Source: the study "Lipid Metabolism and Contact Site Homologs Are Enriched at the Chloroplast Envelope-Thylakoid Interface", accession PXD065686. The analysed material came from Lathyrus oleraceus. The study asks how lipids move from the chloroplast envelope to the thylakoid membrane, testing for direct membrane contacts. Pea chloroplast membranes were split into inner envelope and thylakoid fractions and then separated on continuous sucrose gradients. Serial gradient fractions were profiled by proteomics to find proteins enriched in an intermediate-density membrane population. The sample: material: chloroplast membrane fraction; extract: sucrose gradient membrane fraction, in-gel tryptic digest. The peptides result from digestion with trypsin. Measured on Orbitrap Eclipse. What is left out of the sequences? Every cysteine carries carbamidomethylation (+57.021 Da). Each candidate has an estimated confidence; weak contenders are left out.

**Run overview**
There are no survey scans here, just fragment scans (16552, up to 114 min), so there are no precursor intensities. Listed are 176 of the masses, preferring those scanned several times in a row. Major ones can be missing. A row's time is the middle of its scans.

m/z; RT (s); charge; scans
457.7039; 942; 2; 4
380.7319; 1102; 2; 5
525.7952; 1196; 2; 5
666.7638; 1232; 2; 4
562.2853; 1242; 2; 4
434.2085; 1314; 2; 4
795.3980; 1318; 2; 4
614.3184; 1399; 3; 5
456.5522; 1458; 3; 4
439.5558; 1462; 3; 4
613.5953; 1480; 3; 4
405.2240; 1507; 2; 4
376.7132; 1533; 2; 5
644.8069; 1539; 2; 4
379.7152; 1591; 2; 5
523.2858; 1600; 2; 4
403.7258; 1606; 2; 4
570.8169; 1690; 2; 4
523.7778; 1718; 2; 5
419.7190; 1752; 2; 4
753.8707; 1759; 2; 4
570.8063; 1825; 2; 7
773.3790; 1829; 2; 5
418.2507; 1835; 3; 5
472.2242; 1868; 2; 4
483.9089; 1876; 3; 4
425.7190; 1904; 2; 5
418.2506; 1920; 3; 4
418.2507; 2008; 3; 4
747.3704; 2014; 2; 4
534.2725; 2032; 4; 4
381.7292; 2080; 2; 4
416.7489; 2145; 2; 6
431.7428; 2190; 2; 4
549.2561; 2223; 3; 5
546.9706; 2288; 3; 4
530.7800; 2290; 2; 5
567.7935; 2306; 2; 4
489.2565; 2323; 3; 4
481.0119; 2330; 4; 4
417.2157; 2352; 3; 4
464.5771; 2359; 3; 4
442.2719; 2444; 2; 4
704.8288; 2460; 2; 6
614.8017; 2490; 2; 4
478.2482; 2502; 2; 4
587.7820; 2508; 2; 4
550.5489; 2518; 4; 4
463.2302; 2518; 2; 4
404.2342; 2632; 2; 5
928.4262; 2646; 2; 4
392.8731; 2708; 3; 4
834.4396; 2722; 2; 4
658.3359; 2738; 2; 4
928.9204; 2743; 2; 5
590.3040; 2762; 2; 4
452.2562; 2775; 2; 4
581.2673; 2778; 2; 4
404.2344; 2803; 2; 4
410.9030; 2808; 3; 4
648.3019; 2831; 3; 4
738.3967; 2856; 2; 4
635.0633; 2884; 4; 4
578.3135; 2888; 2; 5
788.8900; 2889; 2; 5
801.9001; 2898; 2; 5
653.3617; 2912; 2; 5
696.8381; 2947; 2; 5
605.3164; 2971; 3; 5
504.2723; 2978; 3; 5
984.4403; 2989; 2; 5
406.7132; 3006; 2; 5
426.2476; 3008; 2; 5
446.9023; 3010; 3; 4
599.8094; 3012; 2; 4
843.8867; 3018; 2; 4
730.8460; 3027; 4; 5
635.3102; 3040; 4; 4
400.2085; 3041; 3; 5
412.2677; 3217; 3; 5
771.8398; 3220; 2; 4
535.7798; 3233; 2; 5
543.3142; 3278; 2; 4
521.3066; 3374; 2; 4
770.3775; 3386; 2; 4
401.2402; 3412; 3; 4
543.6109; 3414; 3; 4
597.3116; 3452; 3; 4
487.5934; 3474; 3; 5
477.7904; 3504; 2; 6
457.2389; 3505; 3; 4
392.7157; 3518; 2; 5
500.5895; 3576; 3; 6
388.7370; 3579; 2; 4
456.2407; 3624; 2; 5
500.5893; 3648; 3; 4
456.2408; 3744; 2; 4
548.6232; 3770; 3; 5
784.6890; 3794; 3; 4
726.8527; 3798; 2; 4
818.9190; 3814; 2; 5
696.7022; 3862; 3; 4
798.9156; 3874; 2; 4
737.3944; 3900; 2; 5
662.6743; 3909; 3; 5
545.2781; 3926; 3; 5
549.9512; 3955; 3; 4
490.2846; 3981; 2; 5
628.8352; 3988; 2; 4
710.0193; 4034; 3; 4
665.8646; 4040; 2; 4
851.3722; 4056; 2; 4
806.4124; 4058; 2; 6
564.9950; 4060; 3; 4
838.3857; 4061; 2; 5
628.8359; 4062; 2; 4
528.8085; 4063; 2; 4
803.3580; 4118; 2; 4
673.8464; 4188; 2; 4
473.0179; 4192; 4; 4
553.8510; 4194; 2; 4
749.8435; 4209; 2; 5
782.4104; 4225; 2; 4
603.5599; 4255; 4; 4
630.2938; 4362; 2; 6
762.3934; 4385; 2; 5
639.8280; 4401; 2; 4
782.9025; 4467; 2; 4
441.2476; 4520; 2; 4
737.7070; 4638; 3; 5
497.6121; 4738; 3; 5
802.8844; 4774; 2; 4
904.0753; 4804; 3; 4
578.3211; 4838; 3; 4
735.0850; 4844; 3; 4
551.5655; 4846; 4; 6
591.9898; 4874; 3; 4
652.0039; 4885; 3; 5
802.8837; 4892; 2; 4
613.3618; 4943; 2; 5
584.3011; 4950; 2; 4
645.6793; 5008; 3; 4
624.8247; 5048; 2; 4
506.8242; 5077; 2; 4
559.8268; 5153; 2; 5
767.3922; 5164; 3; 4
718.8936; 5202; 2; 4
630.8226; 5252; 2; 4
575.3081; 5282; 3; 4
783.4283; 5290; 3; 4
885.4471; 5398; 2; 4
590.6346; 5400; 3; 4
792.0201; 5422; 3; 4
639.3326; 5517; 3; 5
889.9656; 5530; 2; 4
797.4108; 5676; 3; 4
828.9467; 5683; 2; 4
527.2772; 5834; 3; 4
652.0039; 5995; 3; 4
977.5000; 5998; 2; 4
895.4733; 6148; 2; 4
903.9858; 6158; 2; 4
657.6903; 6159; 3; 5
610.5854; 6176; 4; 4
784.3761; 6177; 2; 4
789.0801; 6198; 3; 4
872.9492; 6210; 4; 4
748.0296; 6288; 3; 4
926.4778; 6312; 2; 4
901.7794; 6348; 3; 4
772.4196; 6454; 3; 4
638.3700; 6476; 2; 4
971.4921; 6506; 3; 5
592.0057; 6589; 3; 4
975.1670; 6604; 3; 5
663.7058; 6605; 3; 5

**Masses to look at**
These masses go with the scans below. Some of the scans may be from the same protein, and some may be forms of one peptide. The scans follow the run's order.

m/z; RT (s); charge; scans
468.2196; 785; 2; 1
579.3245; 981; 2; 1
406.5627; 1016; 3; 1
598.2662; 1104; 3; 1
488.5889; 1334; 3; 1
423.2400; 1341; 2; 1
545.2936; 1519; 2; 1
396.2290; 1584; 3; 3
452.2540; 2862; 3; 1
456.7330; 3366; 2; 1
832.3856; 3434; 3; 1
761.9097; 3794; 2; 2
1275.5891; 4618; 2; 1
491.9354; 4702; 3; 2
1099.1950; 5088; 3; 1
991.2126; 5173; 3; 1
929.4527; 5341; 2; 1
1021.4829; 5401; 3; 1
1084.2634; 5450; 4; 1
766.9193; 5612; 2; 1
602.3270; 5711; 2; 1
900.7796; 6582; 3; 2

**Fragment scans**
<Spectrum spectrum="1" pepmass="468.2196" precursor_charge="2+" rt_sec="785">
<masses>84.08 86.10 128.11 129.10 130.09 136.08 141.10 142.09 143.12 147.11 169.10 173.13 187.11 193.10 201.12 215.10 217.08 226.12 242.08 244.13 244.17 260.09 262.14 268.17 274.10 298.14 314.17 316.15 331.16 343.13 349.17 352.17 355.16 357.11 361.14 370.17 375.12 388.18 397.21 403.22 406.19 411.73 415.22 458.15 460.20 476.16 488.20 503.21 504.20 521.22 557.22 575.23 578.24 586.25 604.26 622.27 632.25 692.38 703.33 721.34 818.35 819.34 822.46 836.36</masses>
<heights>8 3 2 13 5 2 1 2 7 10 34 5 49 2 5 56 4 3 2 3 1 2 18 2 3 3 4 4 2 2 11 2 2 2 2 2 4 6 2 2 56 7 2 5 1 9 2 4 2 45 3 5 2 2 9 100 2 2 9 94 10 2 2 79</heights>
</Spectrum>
Peak annotations: y1 = 147.11 | y2 = 262.14 | y3 = 349.17 | y4 = 406.19 | y5 = 521.22 | y6 = 622.27 | y7 = 721.34 | y8 = 836.36 | b2 = 215.10 | b3 = 314.17 | b4 = 415.22 | y1-H2O = 129.10 | y1-NH3 = 130.09 | y2-H2O = 244.13 | y3-H2O = 331.16 | y4-H2O = 388.18 | y5-H2O = 503.21 | y5-NH3 = 504.20 | y6-H2O = 604.26 | y7-H2O = 703.33 | y7-H2O^2 = 352.17 | y8-H2O = 818.35 | y8-NH3 = 819.34 | b4-H2O = 397.21 | a2 = 187.11 | int. VT-CO = 173.13 | int. VT = 201.12 | int. TD = 217.08 | int. DGS-H2O = 242.08 | int. DGS = 260.09 | int. TDG = 274.10 | int. DVT-H2O = 298.14 | int. DVT = 316.15 | int. TDGS = 361.14 | int. DGSD = 375.12 | immonium K-NH3 = 84.08
First choice: VDVTDGSDK [near certain, 99%]
From: NAD(P)-binding domain-containing protein (KIW84_041239, A0A9D4X7J3)

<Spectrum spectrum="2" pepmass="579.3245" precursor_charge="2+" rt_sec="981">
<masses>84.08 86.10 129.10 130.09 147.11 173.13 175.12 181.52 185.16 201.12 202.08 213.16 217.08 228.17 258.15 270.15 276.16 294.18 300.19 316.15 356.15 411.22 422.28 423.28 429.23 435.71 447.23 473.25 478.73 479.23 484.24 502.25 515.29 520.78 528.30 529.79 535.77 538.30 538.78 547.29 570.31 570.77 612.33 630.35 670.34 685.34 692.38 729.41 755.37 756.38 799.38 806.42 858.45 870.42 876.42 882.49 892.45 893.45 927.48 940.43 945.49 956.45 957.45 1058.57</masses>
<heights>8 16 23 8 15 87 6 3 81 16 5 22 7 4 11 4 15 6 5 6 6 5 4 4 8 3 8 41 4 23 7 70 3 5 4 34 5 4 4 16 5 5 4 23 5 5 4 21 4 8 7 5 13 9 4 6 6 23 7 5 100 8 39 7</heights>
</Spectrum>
Peak annotations: y1 = 147.11 | y2 = 276.16 | y4 = 502.25 | y5 = 630.35 | y6 = 729.41 | y7 = 858.45 | y8 = 945.49 | y8^2 = 473.25 | y9 = 1058.57 | y9^2 = 529.79 | b2 = 213.16 | b3 = 300.19 | b4 = 429.23 | b5 = 528.30 | b8 = 882.49 | y1-H2O = 129.10 | y1-NH3 = 130.09 | y2-H2O = 258.15 | y4-H2O = 484.24 | y5-H2O = 612.33 | y8-H2O = 927.48 | y9-H2O^2 = 520.78 | b4-H2O = 411.22 | a2 = 185.16 | int. LS-CO = 173.13 | int. LS = 201.12 | int. SE = 217.08 | int. VK = 228.17 | int. SEV = 316.15 | int. PEE = 356.15 | immonium K-NH3 = 84.08 | immonium L/I = 86.10
First choice: VLSEVKPEEK [near certain, 99%]
From: Polyamine N-acetyltransferase 1 (KIW84_072501, A0A9D4VMG0)

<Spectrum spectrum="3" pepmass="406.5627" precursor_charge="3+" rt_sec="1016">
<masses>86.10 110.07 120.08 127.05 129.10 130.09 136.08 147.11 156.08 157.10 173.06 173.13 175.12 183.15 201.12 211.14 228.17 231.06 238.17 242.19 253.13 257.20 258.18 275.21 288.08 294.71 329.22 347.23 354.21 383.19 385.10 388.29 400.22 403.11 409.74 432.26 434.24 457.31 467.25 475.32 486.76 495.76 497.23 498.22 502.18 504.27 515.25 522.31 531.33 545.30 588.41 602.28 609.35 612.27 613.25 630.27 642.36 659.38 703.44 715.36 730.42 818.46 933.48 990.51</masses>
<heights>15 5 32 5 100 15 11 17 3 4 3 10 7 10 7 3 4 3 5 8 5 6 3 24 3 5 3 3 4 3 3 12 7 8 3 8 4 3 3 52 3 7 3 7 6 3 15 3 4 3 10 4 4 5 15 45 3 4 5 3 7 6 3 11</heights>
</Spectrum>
Peak annotations: y1 = 147.11 | y2 = 275.21 | y3 = 388.29 | y4 = 475.32 | y4^2 = 238.17 | y5 = 588.41 | y5^2 = 294.71 | y6 = 703.44 | y7 = 818.46 | y7^2 = 409.74 | y8 = 933.48 | y8^2 = 467.25 | y9 = 990.51 | y9^2 = 495.76 | y10^2 = 545.30 | b2 = 228.17 | b4 = 400.22 | b5 = 515.25 | b6 = 630.27 | y1-H2O = 129.10 | y1-NH3 = 130.09 | y2-NH3 = 258.18 | y4-H2O = 457.31 | y9-H2O^2 = 486.76 | b2-NH3 = 211.14 | b4-NH3 = 383.19 | b5-H2O = 497.23 | b5-NH3 = 498.22 | b6-H2O = 612.27 | b6-NH3 = 613.25 | a3 = 257.20 | a6 = 602.28 | int. VG = 157.10 | int. GD = 173.06 | int. LS-CO = 173.13 | int. LS = 201.12 | int. DD = 231.06 | int. LK = 242.19 | int. GDD = 288.08 | int. SLK = 329.22 | int. GDDD = 403.11 | immonium L/I = 86.10
First choice: KVGDDDLSLKK [near certain, 99%]
From: NAD(P)-binding domain-containing protein (KIW84_041239, A0A9D4X7J3)

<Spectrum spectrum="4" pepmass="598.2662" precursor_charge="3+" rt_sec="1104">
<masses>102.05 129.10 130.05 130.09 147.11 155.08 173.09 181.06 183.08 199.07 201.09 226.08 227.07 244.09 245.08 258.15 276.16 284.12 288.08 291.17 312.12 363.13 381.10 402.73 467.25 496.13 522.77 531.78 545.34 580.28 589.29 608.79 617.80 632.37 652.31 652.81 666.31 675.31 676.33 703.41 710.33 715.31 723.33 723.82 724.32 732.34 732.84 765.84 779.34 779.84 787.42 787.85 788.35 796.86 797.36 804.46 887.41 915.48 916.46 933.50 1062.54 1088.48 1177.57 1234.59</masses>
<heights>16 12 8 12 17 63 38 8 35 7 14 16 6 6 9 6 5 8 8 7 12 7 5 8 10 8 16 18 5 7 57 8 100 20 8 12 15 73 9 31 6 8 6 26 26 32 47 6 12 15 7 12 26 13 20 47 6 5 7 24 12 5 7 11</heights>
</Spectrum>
Peak annotations: no assignments
First choice: no confident match

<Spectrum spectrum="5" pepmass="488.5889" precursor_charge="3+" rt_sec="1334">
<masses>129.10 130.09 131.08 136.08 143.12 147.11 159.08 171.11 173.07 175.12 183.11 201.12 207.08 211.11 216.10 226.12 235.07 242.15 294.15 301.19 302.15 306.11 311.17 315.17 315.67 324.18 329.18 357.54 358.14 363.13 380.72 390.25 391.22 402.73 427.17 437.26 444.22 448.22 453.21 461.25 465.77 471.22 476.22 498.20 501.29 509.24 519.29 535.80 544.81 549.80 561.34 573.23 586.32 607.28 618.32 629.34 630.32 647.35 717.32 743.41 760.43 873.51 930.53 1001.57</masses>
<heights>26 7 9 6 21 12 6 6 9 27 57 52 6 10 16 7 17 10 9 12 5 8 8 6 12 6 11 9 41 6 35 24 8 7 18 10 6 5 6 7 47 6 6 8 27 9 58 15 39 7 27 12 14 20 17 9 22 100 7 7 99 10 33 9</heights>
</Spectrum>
Peak annotations: y1 = 175.12 | y3 = 390.25 | y4 = 519.29 | y5 = 647.35 | y5^2 = 324.18 | y6 = 760.43 | y6^2 = 380.72 | y7 = 873.51 | y7^2 = 437.26 | y8 = 930.53 | y8^2 = 465.77 | y9 = 1001.57 | y9^2 = 501.29 | y10^2 = 544.81 | y11^2 = 618.32 | y5-H2O = 629.34 | y5-NH3 = 630.32 | y5-H2O^2 = 315.17 | y5-NH3^2 = 315.67 | y6-NH3 = 743.41 | y10-H2O^2 = 535.80 | y11-CH4SO^2 = 586.32 | b2-H2O = 211.11 | b3-H2O = 358.14 | b6-H2O = 573.23 | a2 = 201.12 | int. SA-CO = 131.08 | int. GI-CO = 143.12 | int. SA = 159.08 | int. GI = 171.11 | int. M[Oxidation]S-CO = 207.08 | int. SAG = 216.10 | int. M[Oxidation]S = 235.07 | int. IQ = 242.15 | int. M[Oxidation]SA = 306.11 | int. SAGI = 329.18 | int. M[Oxidation]SAG = 363.13
First choice: EVM[Oxidation]SAGIIQESKR [near certain, 99%]
From: Uncharacterized protein (KIW84_035357, A0A9D5B5W8)

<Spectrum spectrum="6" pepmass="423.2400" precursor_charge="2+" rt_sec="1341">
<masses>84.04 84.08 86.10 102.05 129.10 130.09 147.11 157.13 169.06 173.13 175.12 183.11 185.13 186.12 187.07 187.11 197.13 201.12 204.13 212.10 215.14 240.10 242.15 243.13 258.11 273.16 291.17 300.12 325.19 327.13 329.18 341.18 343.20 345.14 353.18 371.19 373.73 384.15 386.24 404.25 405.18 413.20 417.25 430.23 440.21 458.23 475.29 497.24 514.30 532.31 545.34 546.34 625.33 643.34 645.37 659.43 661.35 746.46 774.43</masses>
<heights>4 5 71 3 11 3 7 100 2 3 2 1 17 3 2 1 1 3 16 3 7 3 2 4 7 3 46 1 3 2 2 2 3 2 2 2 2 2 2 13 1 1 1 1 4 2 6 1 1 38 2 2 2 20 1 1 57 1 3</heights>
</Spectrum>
Peak annotations: y1 = 147.11 | y2 = 204.13 | y3 = 291.17 | y4 = 404.25 | y5 = 475.29 | y6 = 532.31 | y7 = 661.35 | y8 = 774.43 | b2 = 185.13 | b4 = 371.19 | y1-H2O = 129.10 | y1-NH3 = 130.09 | y2-H2O = 186.12 | y2-NH3 = 187.11 | y3-H2O = 273.16 | y4-H2O = 386.24 | y6-H2O = 514.30 | y7-H2O = 643.34 | b4-H2O = 353.18 | a2 = 157.13 | a4 = 343.20 | int. EG-H2O = 169.06 | int. LS-CO = 173.13 | int. LS-H2O = 183.11 | int. EG = 187.07 | int. LS = 201.12 | int. LE-CO = 215.14 | int. EGA-H2O = 240.10 | int. GAL = 242.15 | int. LE = 243.13 | int. EGA = 258.11 | int. GALS = 329.18 | immonium E-H2O = 84.04 | immonium K-NH3 = 84.08 | immonium L/I = 86.10 | immonium E = 102.05
First choice: ALEGALSGK [near certain, 99%]
From: Uncharacterized protein (KIW84_040119, A0A9D4X670)

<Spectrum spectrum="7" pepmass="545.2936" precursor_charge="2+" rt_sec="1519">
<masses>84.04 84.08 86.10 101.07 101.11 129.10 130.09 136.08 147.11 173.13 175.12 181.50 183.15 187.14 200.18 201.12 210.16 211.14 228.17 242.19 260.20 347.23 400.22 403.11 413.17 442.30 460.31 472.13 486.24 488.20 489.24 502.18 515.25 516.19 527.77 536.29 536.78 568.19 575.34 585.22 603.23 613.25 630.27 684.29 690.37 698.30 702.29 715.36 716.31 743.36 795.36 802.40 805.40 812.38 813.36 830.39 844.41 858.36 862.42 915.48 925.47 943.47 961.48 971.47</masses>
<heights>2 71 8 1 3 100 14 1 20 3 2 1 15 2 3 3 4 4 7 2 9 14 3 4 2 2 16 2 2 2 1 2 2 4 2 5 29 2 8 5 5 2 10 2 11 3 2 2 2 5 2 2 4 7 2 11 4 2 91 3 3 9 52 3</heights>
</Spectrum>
Relative to scan 3, this peptide measures about 128.09 Da lighter. Recurring here: scan 3's b2, b4, b5, b6 and y1. Moved by the same mass: that scan's y3 to 260.20 (y2 here), y4 to 347.23 (y3 here), y5 to 460.31 (y4 here), y6 to 575.34 (y5 here), y7 to 690.37 (y6 here).
Peak annotations: y1 = 147.11 | y2 = 260.20 | y3 = 347.23 | y4 = 460.31 | y5 = 575.34 | y6 = 690.37 | y7 = 805.40 | y8 = 862.42 | y9 = 961.48 | b2 = 228.17 | b4 = 400.22 | b5 = 515.25 | b6 = 630.27 | b7 = 743.36 | b8 = 830.39 | b9 = 943.47 | y1-H2O = 129.10 | y1-NH3 = 130.09 | y2-H2O = 242.19 | y4-H2O = 442.30 | y8-H2O = 844.41 | b2-H2O = 210.16 | b2-NH3 = 211.14 | b6-NH3 = 613.25 | b8-H2O = 812.38 | b8-NH3 = 813.36 | b9-H2O = 925.47 | a1 = 101.11 | a2 = 200.18 | a7 = 715.36 | a8 = 802.40 | a9 = 915.48 | precursor-H2O^2 = 536.29 | precursor-NH3^2 = 536.78 | int. LS-CO = 173.13 | int. LS = 201.12 | int. GDDD = 403.11 | immonium K-NH3 = 84.08 | immonium L/I = 86.10
First choice: KVGDDDLSLK [near certain, 99%]
From: NAD(P)-binding domain-containing protein (KIW84_041239, A0A9D4X7J3)

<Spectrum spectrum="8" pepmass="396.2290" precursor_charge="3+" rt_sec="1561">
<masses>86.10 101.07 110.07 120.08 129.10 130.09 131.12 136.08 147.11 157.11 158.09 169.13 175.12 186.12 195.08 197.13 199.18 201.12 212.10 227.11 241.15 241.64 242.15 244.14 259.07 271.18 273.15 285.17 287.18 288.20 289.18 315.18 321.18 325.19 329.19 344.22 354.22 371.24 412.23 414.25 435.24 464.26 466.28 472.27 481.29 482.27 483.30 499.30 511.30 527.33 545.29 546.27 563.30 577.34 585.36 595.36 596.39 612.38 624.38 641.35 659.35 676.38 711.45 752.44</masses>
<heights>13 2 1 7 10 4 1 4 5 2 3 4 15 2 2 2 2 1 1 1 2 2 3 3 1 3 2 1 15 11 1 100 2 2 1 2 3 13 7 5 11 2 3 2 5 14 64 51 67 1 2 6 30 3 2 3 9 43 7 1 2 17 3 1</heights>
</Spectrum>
Peak annotations: y1 = 175.12 | y2 = 288.20 | y3 = 435.24 | y4 = 563.30 | y5 = 676.38 | y8^2 = 472.27 | b2 = 244.14 | b3 = 315.18 | b3^2 = 158.09 | b4 = 412.23 | b5 = 511.30 | b6 = 624.38 | b7 = 752.44 | y1-H2O = 157.11 | y2-NH3 = 271.18 | y3-CH4SO = 371.24 | y4-CH4SO = 499.30 | y4-H2O = 545.29 | y4-NH3 = 546.27 | y5-CH4SO = 612.38 | y5-NH3 = 659.35 | y6-CH4SO = 711.45 | b2-NH3 = 227.11 | a3 = 287.18 | a5 = 483.30 | a6 = 596.39 | int. PV-CO = 169.13 | int. PV = 197.13 | int. LQ = 242.15 | immonium L/I = 86.10 | immonium Q = 101.07
First choice: RSAPVLQM[Oxidation]IR [near certain, 99%]
From: Thylakoid membrane protein slr0575 (KIW84_011567, A0A9D5BFD0)

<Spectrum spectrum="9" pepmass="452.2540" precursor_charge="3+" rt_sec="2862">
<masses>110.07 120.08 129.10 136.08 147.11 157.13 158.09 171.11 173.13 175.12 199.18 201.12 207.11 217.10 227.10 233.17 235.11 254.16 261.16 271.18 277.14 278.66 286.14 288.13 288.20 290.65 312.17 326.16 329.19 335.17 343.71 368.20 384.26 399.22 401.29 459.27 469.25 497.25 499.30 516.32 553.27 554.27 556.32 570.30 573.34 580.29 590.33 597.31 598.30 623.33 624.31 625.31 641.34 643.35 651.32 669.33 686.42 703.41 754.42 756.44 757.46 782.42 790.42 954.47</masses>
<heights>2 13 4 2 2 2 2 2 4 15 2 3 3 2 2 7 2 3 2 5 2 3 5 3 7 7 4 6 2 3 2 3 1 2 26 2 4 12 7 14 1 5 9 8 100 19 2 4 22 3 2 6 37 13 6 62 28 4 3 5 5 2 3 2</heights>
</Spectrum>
Peak annotations: y1 = 175.12 | y2 = 288.20 | y3 = 401.29 | y4 = 516.32 | y5 = 573.34 | y6 = 686.42 | y6^2 = 343.71 | y7 = 757.46 | b2 = 254.16 | b4 = 368.20 | b5 = 497.25 | b6 = 598.30 | b7 = 669.33 | b7^2 = 335.17 | b8 = 782.42 | b10 = 954.47 | y1-NH3 = 158.09 | y2-NH3 = 271.18 | y3-NH3 = 384.26 | b6-H2O = 580.29 | b6-H2O^2 = 290.65 | b7-H2O = 651.32 | b7-H2O^2 = 326.16 | a5 = 469.25 | a6 = 570.30 | a7 = 641.34 | a8 = 754.42 | int. IG = 171.11 | int. IGD = 286.14 | int. IGDI = 399.22
First choice: RPGGETAIGDIIR [near certain, 99%]
From: Polyamine N-acetyltransferase 1 (KIW84_072501, A0A9D4VMG0)

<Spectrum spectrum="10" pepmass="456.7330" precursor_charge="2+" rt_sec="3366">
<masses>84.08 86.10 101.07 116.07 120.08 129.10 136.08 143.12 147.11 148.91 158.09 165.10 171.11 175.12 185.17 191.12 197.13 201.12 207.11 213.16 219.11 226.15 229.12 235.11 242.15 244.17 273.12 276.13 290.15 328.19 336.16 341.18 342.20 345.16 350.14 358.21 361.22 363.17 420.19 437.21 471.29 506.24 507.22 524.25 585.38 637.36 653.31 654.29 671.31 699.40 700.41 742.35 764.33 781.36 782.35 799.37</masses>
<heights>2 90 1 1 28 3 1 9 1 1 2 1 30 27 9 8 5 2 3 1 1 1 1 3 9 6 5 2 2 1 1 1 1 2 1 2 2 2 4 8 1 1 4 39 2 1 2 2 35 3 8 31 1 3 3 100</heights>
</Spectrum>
Peak annotations: y1 = 175.12 | y2 = 290.15 | y3 = 437.21 | y4 = 524.25 | y5 = 671.31 | y5^2 = 336.16 | y6 = 742.35 | y7 = 799.37 | b2 = 171.11 | b3 = 242.15 | y1-NH3 = 158.09 | y2-NH3 = 273.12 | y3-NH3 = 420.19 | y4-H2O = 506.24 | y4-NH3 = 507.22 | y5-H2O = 653.31 | y5-NH3 = 654.29 | y6-NH3^2 = 363.17 | y7-H2O = 781.36 | y7-NH3 = 782.35 | a2 = 143.12 | int. AF-CO = 191.12 | int. FS-CO = 207.11 | int. AF = 219.11 | int. FS = 235.11 | int. GAF = 276.13 | int. SFD = 350.14 | immonium L/I = 86.10 | immonium F = 120.08
First choice: IGAFSFDR [near certain, 99%]
From: AIG1-type G domain-containing protein (KIW84_050072, A0A9D4WIU8)
Further peaks fit a co-eluting peptide: LVDILNPK [z=2] - y1 = 147.11 | b2 = 213.16 | y2 = 244.17 | b3 = 328.19 | y3 = 358.21 | y4 = 471.29 | y6 = 699.40

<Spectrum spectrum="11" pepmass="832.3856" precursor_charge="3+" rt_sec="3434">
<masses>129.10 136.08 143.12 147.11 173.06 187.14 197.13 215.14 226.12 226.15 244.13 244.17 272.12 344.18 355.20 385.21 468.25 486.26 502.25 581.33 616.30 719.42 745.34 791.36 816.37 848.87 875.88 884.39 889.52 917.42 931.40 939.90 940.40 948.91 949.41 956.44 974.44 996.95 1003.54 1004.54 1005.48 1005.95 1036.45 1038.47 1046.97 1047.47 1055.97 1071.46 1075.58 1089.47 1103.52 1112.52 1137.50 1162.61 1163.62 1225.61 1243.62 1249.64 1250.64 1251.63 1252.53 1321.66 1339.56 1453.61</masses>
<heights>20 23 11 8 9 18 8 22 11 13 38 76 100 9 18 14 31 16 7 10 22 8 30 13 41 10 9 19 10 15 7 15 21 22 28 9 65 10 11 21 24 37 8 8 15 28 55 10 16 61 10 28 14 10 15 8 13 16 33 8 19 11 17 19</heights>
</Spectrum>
Peak annotations: y1 = 147.11 | y2 = 244.17 | y4 = 502.25 | y5 = 616.30 | y6 = 745.34 | y7 = 816.37 | y8 = 917.42 | y9 = 974.44 | y10 = 1089.47 | y11 = 1252.53 | y12 = 1339.56 | y13 = 1453.61 | y14^2 = 791.36 | y15^2 = 848.87 | y16^2 = 884.39 | y17^2 = 948.91 | y19^2 = 1055.97 | y20^2 = 1112.52 | b2 = 173.06 | b3 = 272.12 | b4 = 385.21 | b5 = 486.26 | b12 = 1243.62 | y1-H2O = 129.10 | y2-H2O = 226.15 | y3-H2O = 355.20 | y9-H2O = 956.44 | y10-H2O = 1071.46 | y16-NH3^2 = 875.88 | y17-H2O^2 = 939.90 | y17-NH3^2 = 940.40 | y19-H2O^2 = 1046.97 | y19-NH3^2 = 1047.47 | y20-H2O^2 = 1103.52 | b5-H2O = 468.25 | b6-H2O = 581.33 | b12-H2O = 1225.61 | a3 = 244.13 | int. IT-CO = 187.14 | int. IT-H2O = 197.13 | int. IT = 215.14 | int. TLE = 344.18 | immonium Y = 136.08 | y17^2 M+1 = 949.41
First choice: DGVITLEADKNSYDGTAENEEPK [near certain, 99%]
From: Cyanobacterial aminoacyl-tRNA synthetase CAAD domain-containing protein (KIW84_023003, A0A9D4YDW2)

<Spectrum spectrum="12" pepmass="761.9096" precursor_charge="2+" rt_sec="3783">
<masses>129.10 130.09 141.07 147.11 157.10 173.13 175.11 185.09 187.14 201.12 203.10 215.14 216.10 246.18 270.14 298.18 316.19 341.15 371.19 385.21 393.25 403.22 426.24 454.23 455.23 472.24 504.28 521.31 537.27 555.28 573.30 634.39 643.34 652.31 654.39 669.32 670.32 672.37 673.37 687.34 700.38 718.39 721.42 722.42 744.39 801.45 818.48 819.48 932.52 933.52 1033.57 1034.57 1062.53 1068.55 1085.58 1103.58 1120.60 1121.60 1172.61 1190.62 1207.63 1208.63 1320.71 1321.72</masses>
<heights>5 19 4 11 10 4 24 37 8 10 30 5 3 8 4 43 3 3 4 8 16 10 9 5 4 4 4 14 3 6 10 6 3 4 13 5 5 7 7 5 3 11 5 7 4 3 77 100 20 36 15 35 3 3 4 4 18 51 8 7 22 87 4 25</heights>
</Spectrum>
Peak annotations: y1 = 147.11 | y2 = 246.18 | y3 = 393.25 | y4 = 521.31 | y5 = 634.39 | y6 = 721.42 | y7 = 818.48 | y8 = 932.52 | y9 = 1033.57 | y10 = 1120.60 | y11 = 1207.63 | y12 = 1320.71 | b2 = 203.10 | b3 = 316.19 | b4 = 403.22 | y1-H2O = 129.10 | y1-NH3 = 130.09 | y4-NH3 = 504.28 | y7-NH3 = 801.45 | b2-H2O = 185.09 | b3-H2O = 298.18 | b4-H2O = 385.21 | b5-H2O = 472.24 | b7-H2O = 687.34 | a2 = 175.11 | int. LS-CO = 173.13 | int. TL-CO = 187.14 | int. LS = 201.12 | int. TL = 215.14 | int. TN = 216.10 | int. PSLQ = 426.24 | int. PSLQF = 573.30 | int. PSLQFV = 672.37
First choice: TTLSSTNPSLQFVK [near certain, 99%]
From: NAD(P)-binding domain-containing protein (KIW84_041239, A0A9D4X7J3)

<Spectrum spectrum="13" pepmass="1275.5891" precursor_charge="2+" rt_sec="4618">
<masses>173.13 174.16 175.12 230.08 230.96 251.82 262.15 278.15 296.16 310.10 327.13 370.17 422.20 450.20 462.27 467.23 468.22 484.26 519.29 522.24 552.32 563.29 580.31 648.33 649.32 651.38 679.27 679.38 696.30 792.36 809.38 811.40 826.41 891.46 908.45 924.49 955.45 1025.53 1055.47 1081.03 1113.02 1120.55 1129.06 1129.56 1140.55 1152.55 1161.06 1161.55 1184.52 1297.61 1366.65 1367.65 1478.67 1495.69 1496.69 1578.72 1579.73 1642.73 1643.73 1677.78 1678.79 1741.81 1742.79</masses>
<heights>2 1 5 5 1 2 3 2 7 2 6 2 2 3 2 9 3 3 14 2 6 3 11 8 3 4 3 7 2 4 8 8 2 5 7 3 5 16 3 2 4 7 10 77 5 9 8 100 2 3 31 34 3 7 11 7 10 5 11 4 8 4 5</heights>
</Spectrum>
Peak annotations: y1 = 175.12 | y2 = 262.15 | y4 = 462.27 | y5 = 519.29 | y6 = 648.33 | y7 = 811.40 | y8 = 924.49 | y9 = 1025.53 | y10 = 1140.55 | y12 = 1366.65 | y13 = 1495.69 | y14 = 1642.73 | y21^2 = 1161.06 | b2 = 230.08 | b3 = 327.13 | b7 = 696.30 | b8 = 809.38 | b9 = 908.45 | b10 = 1055.47 | b11 = 1184.52 | y13-NH3 = 1478.67 | y14-CH4SO = 1578.72 | y21-CH4SO^2 = 1129.06 | y21-NH3^2 = 1152.55 | b3-NH3 = 310.10 | b7-NH3 = 679.27 | int. PPT-H2O = 278.15 | int. PPT = 296.16 | int. PPTGN = 467.23 | int. PPTGNI = 580.31 | y12 M+1 = 1367.65 | y13 M+1 = 1496.69 | y14-CH4SO M+1 = 1579.73
First choice: NDPPTGNIVM[Oxidation]EPEDTLYEGSISR [near certain, 99%]
From: NAD(P)-binding domain-containing protein (KIW84_041239, A0A9D4X7J3)

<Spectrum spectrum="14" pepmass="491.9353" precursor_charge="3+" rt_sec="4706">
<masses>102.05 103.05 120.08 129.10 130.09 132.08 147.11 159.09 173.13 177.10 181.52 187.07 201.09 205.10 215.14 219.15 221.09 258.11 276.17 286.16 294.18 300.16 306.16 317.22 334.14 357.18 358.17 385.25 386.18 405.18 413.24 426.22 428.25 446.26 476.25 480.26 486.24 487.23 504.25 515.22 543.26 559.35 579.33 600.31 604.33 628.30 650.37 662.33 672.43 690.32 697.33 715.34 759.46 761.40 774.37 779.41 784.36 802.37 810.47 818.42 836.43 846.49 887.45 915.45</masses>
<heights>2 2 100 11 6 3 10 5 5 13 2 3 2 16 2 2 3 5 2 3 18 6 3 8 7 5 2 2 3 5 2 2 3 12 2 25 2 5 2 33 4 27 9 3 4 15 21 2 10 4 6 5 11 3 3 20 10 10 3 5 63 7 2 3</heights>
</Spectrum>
Peak annotations: y1 = 147.11 | y3 = 317.22 | y4 = 446.26 | y5 = 559.35 | y6 = 672.43 | y7 = 759.46 | y8 = 846.49 | b3 = 386.18 | b4 = 515.22 | b5 = 628.30 | b6 = 715.34 | b6^2 = 358.17 | b7 = 802.37 | b8 = 915.45 | y1-H2O = 129.10 | y1-NH3 = 130.09 | y4-H2O = 428.25 | b6-H2O = 697.33 | b7-H2O = 784.36 | a4 = 487.23 | a5 = 600.31 | a7 = 774.37 | a8 = 887.45 | int. IEG = 300.16 | int. IIEG = 413.24 | immonium E = 102.05
First choice: NRDELSSIIEGLK [near certain, 99%]
From: Cyanobacterial aminoacyl-tRNA synthetase CAAD domain-containing protein (KIW84_023003, A0A9D4YDW2)
Further peaks fit a co-eluting peptide: FGEAVWFK [z=2] - b2 = 205.10 | y2 = 294.18 | b3 = 334.14 | b4 = 405.18 | y3 = 480.26 | y4 = 579.33 | y5 = 650.37 | b6 = 690.32 | y6 = 779.41 | y7 = 836.43

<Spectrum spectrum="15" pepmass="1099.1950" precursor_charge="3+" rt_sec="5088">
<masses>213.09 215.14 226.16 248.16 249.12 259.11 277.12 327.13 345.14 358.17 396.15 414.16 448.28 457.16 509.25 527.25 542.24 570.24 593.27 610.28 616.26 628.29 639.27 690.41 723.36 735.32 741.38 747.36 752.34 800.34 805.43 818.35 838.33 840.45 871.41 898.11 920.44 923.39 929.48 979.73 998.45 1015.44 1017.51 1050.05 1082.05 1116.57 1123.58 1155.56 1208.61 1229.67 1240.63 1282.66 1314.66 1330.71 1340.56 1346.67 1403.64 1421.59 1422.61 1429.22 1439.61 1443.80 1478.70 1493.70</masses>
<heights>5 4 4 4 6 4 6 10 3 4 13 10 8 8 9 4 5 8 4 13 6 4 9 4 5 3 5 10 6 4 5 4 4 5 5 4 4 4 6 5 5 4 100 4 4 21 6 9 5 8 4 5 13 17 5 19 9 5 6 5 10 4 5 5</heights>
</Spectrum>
Peak annotations: y2 = 248.16 | y4 = 448.28 | y6 = 690.41 | y7 = 805.43 | y8 = 920.44 | y9 = 1017.51 | y9^2 = 509.25 | y10 = 1116.57 | y11 = 1229.67 | y12 = 1330.71 | y13 = 1443.80 | b4 = 345.14 | b8 = 735.32 | b10 = 923.39 | b14 = 1340.56 | b15 = 1439.61 | b4-H2O = 327.13 | b5-H2O = 414.16 | b7-H2O = 616.26 | b9-H2O = 818.35 | b15-H2O = 1421.59 | b15-NH3 = 1422.61 | int. PD = 213.09 | int. IT = 215.14 | int. PDDE = 457.16 | int. PDDEI = 570.24
First choice: AADSSTTTTSQSSDVPNNSITLVPDDEISITK isolated at M+1 [very likely, 85%] or other [long shot, 15%]
From: Thylakoid membrane protein slr0575 (KIW84_011567, A0A9D5BFD0)

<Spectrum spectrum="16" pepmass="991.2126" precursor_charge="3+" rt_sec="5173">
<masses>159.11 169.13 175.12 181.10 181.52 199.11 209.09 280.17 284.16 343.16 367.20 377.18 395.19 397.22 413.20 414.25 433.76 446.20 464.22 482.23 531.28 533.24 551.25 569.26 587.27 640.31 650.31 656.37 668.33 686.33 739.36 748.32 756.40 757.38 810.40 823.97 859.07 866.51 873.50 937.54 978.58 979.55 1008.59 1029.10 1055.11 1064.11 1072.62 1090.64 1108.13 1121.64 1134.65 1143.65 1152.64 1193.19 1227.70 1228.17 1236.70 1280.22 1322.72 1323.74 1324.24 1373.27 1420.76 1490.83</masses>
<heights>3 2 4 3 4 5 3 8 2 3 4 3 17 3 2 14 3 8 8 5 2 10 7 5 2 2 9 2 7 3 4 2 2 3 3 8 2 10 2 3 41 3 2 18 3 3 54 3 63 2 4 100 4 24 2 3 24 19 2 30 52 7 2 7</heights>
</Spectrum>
Peak annotations: y1 = 175.12 | y4 = 414.25 | y6 = 656.37 | y8 = 866.51 | y8^2 = 433.76 | y9 = 937.54 | y10 = 1008.59 | y12 = 1152.64 | y16 = 1490.83 | y17^2 = 823.97 | y18^2 = 873.50 | y20^2 = 978.58 | y21^2 = 1029.10 | y22^2 = 1072.62 | y23^2 = 1108.13 | y24^2 = 1143.65 | y25^2 = 1193.19 | y26^2 = 1236.70 | y27^2 = 1280.22 | y28^2 = 1323.74 | y29^2 = 1373.27 | b4 = 413.20 | b6 = 587.27 | b7 = 686.33 | b8 = 757.38 | y4-NH3 = 397.22 | y22-NH3^2 = 1064.11 | y24-H2O^2 = 1134.65 | y26-H2O^2 = 1227.70 | b2-H2O = 209.09 | b4-H2O = 395.19 | b5-H2O = 482.23 | b6-H2O = 569.26 | b7-H2O = 668.33 | b8-H2O = 739.36 | b9-H2O = 810.40 | a2 = 199.11 | int. PVS = 284.16 | y28^2 M+1 = 1324.24
First choice: EPVSSSVAASTPLVRPAGLGSAAPLLEPAAR [near certain, 99%]
From: AIG1-type G domain-containing protein (KIW84_050072, A0A9D4WIU8)

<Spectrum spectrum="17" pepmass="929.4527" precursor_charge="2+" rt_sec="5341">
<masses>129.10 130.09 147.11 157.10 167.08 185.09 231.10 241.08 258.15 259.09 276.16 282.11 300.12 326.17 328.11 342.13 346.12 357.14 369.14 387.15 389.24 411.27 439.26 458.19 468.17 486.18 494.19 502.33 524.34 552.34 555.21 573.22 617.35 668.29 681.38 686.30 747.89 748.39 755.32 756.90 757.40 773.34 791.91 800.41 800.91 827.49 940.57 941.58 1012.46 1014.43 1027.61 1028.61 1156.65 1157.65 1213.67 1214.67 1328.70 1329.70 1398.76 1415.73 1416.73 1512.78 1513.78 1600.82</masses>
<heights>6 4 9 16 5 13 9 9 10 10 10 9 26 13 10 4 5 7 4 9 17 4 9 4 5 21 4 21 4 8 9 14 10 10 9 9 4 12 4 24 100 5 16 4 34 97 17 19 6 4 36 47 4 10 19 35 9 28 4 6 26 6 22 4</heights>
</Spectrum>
Peak annotations: y1 = 147.11 | y2 = 276.16 | y3 = 389.24 | y4 = 502.33 | y5 = 617.35 | y7 = 827.49 | y8 = 940.57 | y9 = 1027.61 | y10 = 1156.65 | y11 = 1213.67 | y12 = 1328.70 | y13 = 1415.73 | y14 = 1512.78 | y14^2 = 756.90 | y15^2 = 800.41 | b2 = 259.09 | b3 = 346.12 | y1-H2O = 129.10 | y1-NH3 = 130.09 | y2-H2O = 258.15 | y14-H2O^2 = 747.89 | b2-H2O = 241.08 | b3-H2O = 328.11 | a2 = 231.10 | int. PSD-H2O = 282.11 | int. PSD = 300.12 | int. PLD = 326.17 | int. PSDG = 357.14 | int. SPSD = 387.15 | int. LPLD = 439.26 | int. PSDGE = 486.18 | int. PLDLL = 552.34 | int. PSDGES = 573.22 | int. PLDLLE = 681.38 | y8 M+1 = 941.58
First choice: EESPSDGESLPLDLLEK [near certain, 99%]
From: Cyanobacterial aminoacyl-tRNA synthetase CAAD domain-containing protein (KIW84_023003, A0A9D4YDW2)

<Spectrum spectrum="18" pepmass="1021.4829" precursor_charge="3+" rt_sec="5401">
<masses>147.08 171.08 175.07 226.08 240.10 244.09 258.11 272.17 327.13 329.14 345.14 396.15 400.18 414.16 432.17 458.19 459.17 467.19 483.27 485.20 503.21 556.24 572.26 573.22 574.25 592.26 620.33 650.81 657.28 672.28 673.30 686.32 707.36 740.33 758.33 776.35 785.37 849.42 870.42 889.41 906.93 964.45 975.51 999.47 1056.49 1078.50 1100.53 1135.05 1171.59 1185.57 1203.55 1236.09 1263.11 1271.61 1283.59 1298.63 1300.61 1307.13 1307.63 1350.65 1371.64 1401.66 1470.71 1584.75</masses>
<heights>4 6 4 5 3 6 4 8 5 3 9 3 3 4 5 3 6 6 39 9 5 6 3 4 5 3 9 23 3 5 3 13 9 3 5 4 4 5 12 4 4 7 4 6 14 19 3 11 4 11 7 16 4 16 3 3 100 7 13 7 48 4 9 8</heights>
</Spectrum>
Peak annotations: y2 = 272.17 | y4 = 483.27 | y5 = 620.33 | y6 = 707.36 | y7 = 870.42 | y9 = 1056.49 | y10 = 1203.55 | y11 = 1300.61 | y11^2 = 650.81 | y12 = 1371.64 | y12^2 = 686.32 | y13 = 1470.71 | y14 = 1584.75 | y15^2 = 849.42 | y16^2 = 906.93 | y17^2 = 964.45 | y19^2 = 1078.50 | y20^2 = 1135.05 | y21^2 = 1185.57 | y22^2 = 1236.09 | y23^2 = 1271.61 | y24^2 = 1307.13 | y25^2 = 1350.65 | b2 = 175.07 | b7 = 592.26 | y11-NH3 = 1283.59 | y23-NH3^2 = 1263.11 | b3-H2O = 244.09 | b4-H2O = 345.14 | b5-H2O = 432.17 | b6-H2O = 503.21 | b7-H2O = 574.25 | b9-H2O = 776.35 | a2 = 147.08 | int. DDLN = 458.19 | int. LDDD = 459.17 | y24^2 M+1 = 1307.63
First choice: SSSTSAATTLLDDDLNVAPFGEYSHPNPR [near certain, 99%]
From: HNH nuclease domain-containing protein (KIW84_041654, A0A9D5ALM9)

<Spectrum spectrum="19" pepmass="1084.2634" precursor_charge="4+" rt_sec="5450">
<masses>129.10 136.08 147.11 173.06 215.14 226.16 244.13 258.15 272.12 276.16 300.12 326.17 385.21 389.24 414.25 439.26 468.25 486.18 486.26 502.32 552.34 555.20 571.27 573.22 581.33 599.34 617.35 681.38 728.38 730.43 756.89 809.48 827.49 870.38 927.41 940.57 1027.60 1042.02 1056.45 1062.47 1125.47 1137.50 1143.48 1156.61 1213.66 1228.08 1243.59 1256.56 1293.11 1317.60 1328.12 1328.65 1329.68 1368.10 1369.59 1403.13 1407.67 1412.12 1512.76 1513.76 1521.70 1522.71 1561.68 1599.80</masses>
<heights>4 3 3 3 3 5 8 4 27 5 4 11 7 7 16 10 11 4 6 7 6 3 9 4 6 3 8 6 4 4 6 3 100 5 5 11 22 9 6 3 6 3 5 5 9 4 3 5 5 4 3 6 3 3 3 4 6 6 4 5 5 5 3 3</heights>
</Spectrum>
Relative to scan 11, this peptide measures about 1838.89 Da heavier. The peaks in common include scan 11's b2, b3, b4, b5 and y1.
Peak annotations: y1 = 147.11 | y2 = 276.16 | y3 = 389.24 | y4 = 502.32 | y5 = 617.35 | y6 = 730.43 | y7 = 827.49 | y7^2 = 414.25 | y8 = 940.57 | y9 = 1027.60 | y11 = 1213.66 | y14^2 = 756.89 | y15 = 1599.80 | y19^2 = 1042.02 | y22^2 = 1228.08 | y24^2 = 1328.12 | b2 = 173.06 | b3 = 272.12 | b4 = 385.21 | b5 = 486.26 | b6 = 599.34 | b7 = 728.38 | b14 = 1521.70 | b25^2 = 1368.10 | y1-H2O = 129.10 | y2-H2O = 258.15 | y7-H2O = 809.48 | b5-H2O = 468.25 | b6-H2O = 581.33 | b15-NH3 = 1561.68 | b26-NH3^2 = 1403.13 | a3 = 244.13 | int. IT = 215.14 | int. PK = 226.16 | int. PSD = 300.12 | int. PLD = 326.17 | int. LPLD = 439.26 | int. PSDGE = 486.18 | int. PLDLL = 552.34 | int. PKEES = 571.27 | int. PSDGES = 573.22 | int. PLDLLE = 681.38 | immonium Y = 136.08 | b14 M+1 = 1522.71
First choice: DGVITLEADKNSYDGTAENEEPKEESPSDGESLPLDLLEK [near certain, 99%]
From: Cyanobacterial aminoacyl-tRNA synthetase CAAD domain-containing protein (KIW84_023003, A0A9D4YDW2)

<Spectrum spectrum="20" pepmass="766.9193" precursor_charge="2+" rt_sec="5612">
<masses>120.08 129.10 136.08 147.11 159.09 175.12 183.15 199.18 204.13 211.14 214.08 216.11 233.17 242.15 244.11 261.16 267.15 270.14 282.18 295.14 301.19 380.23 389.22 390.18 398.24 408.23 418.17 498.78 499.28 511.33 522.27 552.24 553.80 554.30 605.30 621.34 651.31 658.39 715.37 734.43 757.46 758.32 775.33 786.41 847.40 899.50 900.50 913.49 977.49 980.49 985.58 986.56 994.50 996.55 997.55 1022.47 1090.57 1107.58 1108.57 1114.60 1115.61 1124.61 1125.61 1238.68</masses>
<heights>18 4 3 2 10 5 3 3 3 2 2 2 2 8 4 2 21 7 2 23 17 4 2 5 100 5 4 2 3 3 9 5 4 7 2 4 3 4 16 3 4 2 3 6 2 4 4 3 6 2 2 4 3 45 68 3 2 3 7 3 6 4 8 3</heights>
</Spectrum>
Peak annotations: no assignments
First choice: no reliable match
A peptide near this m/z would explain some peaks: SSGWEDLVFIPPGK [z=2] - y1 = 147.11 | y2 = 204.13 | y3 = 301.19 | y4 = 398.24 | b4 = 418.17 | y5 = 511.33 | y6 = 658.39 | y7 = 757.46 | b7 = 775.33

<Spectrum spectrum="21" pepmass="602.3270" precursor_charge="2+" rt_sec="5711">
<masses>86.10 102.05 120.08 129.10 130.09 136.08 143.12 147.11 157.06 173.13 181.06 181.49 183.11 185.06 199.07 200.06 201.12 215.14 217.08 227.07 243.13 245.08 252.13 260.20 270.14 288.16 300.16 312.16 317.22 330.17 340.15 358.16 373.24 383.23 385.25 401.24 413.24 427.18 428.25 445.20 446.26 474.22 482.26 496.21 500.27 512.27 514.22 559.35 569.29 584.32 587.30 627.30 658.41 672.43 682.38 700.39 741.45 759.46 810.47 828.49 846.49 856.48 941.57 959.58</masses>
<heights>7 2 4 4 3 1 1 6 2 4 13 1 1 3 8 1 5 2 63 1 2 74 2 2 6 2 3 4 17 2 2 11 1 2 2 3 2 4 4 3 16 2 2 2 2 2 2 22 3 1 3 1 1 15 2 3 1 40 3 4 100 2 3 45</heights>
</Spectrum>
Relative to scan 14, the neutral mass is about 270.14 Da lighter. Shared peaks include that scan's y1, y3, y4, y5, y6, y7 and y8. Moved by the same mass: scan 14's b4 to 245.08 (b2 here), b5 to 358.16 (b3 here), b6 to 445.20 (b4 here).
Peak annotations: y1 = 147.11 | y2 = 260.20 | y3 = 317.22 | y4 = 446.26 | y5 = 559.35 | y6 = 672.43 | y7 = 759.46 | y8 = 846.49 | y9 = 959.58 | b2 = 245.08 | b3 = 358.16 | b4 = 445.20 | y1-H2O = 129.10 | y1-NH3 = 130.09 | y4-H2O = 428.25 | y7-H2O = 741.45 | y8-H2O = 828.49 | y9-H2O = 941.57 | b2-H2O = 227.07 | b3-H2O = 340.15 | b4-H2O = 427.18 | b5-H2O = 514.22 | b6-H2O = 627.30 | a2 = 217.08 | a3 = 330.17 | int. LS-CO = 173.13 | int. LS-H2O = 183.11 | int. LS = 201.12 | int. EL-CO = 215.14 | int. EL = 243.13 | int. LSS-H2O = 270.14 | int. LSS = 288.16 | int. IEG = 300.16 | int. LSSI = 401.24 | int. IIEG = 413.24 | immonium L/I = 86.10 | immonium E = 102.05
First choice: DELSSIIEGLK [near certain, 99%]
From: Cyanobacterial aminoacyl-tRNA synthetase CAAD domain-containing protein (KIW84_023003, A0A9D4YDW2)

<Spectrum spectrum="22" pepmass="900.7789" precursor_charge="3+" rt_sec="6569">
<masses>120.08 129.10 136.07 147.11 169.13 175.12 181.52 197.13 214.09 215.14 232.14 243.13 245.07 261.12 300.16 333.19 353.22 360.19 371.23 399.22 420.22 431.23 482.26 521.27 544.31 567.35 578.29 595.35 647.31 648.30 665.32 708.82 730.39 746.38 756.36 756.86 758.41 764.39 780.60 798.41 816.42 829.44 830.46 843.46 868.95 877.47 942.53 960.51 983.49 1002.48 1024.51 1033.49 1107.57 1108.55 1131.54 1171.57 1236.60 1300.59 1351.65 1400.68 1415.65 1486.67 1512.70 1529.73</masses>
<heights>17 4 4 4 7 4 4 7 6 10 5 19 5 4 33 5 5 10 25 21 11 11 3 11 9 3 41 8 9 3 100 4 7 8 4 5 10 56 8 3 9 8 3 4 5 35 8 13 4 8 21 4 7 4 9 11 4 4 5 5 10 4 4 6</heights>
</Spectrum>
Peak annotations: y1 = 175.12 | y2 = 232.14 | y3 = 333.19 | y4 = 420.22 | y5 = 521.27 | y6 = 578.29 | y7 = 665.32 | y8 = 764.39 | y9 = 877.47 | y10 = 1024.51 | y11 = 1171.57 | y13 = 1415.65 | y14 = 1486.67 | b2 = 243.13 | b3 = 300.16 | b4 = 399.22 | b6 = 595.35 | b7 = 758.41 | b8 = 829.44 | b9 = 942.53 | b15 = 1529.73 | y7-H2O = 647.31 | y7-NH3 = 648.30 | y8-H2O = 746.38 | y10-CH4SO = 960.51 | y11-CH4SO = 1107.57 | y13-CH4SO = 1351.65 | a2 = 215.14 | a4 = 371.23 | a6 = 567.35 | int. VP-CO = 169.13 | int. VP = 197.13 | int. M[Oxidation]L = 261.12 | int. GVPV = 353.22 | int. PVY = 360.19 | int. PVYA = 431.23 | int. PVYAL = 544.31 | immonium F = 120.08 | immonium Y = 136.07
First choice: LEGVPVYALSNAADEFM[Oxidation]LVSGTSTGR [near certain, 99%]
From: Protein TIC 22-like, chloroplastic (KIW84_071927, A0A9D4VM10)

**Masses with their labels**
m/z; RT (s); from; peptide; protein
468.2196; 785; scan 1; VDVTDGSDK; NAD(P)-binding domain-containing protein (A0A9D4X7J3)
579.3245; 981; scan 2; VLSEVKPEEK; Polyamine N-acetyltransferase 1 (A0A9D4VMG0)
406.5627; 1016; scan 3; KVGDDDLSLKK; NAD(P)-binding domain-containing protein (A0A9D4X7J3)
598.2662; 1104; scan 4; unlabelled; -
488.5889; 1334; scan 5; EVM[Oxidation]SAGIIQESKR; Uncharacterized protein (A0A9D5B5W8)
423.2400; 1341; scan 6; ALEGALSGK; Uncharacterized protein (A0A9D4X670)
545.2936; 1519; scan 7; KVGDDDLSLK; NAD(P)-binding domain-containing protein (A0A9D4X7J3)
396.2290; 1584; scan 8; RSAPVLQM[Oxidation]IR; Thylakoid membrane protein slr0575 (A0A9D5BFD0)
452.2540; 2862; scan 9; RPGGETAIGDIIR; Polyamine N-acetyltransferase 1 (A0A9D4VMG0)
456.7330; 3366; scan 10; IGAFSFDR; AIG1-type G domain-containing protein (A0A9D4WIU8)
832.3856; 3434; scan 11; DGVITLEADKNSYDGTAENEEPK; Cyanobacterial aminoacyl-tRNA synthetase CAAD domain-containing protein (A0A9D4YDW2)
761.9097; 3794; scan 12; TTLSSTNPSLQFVK; NAD(P)-binding domain-containing protein (A0A9D4X7J3)
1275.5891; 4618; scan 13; NDPPTGNIVM[Oxidation]EPEDTLYEGSISR; NAD(P)-binding domain-containing protein (A0A9D4X7J3)
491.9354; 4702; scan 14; NRDELSSIIEGLK; Cyanobacterial aminoacyl-tRNA synthetase CAAD domain-containing protein (A0A9D4YDW2)
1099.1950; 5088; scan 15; AADSSTTTTSQSSDVPNNSITLVPDDEISITK isolated at M+1; Thylakoid membrane protein slr0575 (A0A9D5BFD0)
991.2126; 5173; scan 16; EPVSSSVAASTPLVRPAGLGSAAPLLEPAAR; AIG1-type G domain-containing protein (A0A9D4WIU8)
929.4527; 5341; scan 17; EESPSDGESLPLDLLEK; Cyanobacterial aminoacyl-tRNA synthetase CAAD domain-containing protein (A0A9D4YDW2)
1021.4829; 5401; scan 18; SSSTSAATTLLDDDLNVAPFGEYSHPNPR; HNH nuclease domain-containing protein (A0A9D5ALM9)
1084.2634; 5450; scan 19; DGVITLEADKNSYDGTAENEEPKEESPSDGESLPLDLLEK; Cyanobacterial aminoacyl-tRNA synthetase CAAD domain-containing protein (A0A9D4YDW2)
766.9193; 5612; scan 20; unlabelled; -
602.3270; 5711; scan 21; DELSSIIEGLK; Cyanobacterial aminoacyl-tRNA synthetase CAAD domain-containing protein (A0A9D4YDW2)
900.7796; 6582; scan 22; LEGVPVYALSNAADEFM[Oxidation]LVSGTSTGR; Protein TIC 22-like, chloroplastic (A0A9D4VM10)

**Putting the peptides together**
- Scans 1, 3, 7, 12 and 13: 5 peptides of NAD(P)-binding domain-containing protein (KIW84_041239, A0A9D4X7J3). These scans cover residues 47-57, 95-117 and 225-247 of its 291 residues.
- Scans 2 and 9: 2 peptides of Polyamine N-acetyltransferase 1 (KIW84_072501, A0A9D4VMG0). These scans cover residues 458-470 and 769-778 of its 941 residues.
- Scans 8 and 15: 2 peptides of Thylakoid membrane protein slr0575 (KIW84_011567, A0A9D5BFD0). These scans cover residues 101-132 and 246-255 of its 322 residues.
- Scans 10 and 16: 2 peptides of AIG1-type G domain-containing protein (KIW84_050072, A0A9D4WIU8). These scans cover residues 389-419 and 500-507 of its 1158 residues.
- Scans 11, 14, 17, 19 and 21: 5 peptides of Cyanobacterial aminoacyl-tRNA synthetase CAAD domain-containing protein (KIW84_023003, A0A9D4YDW2). These scans cover residues 156-195 and 260-272 of its 280 residues.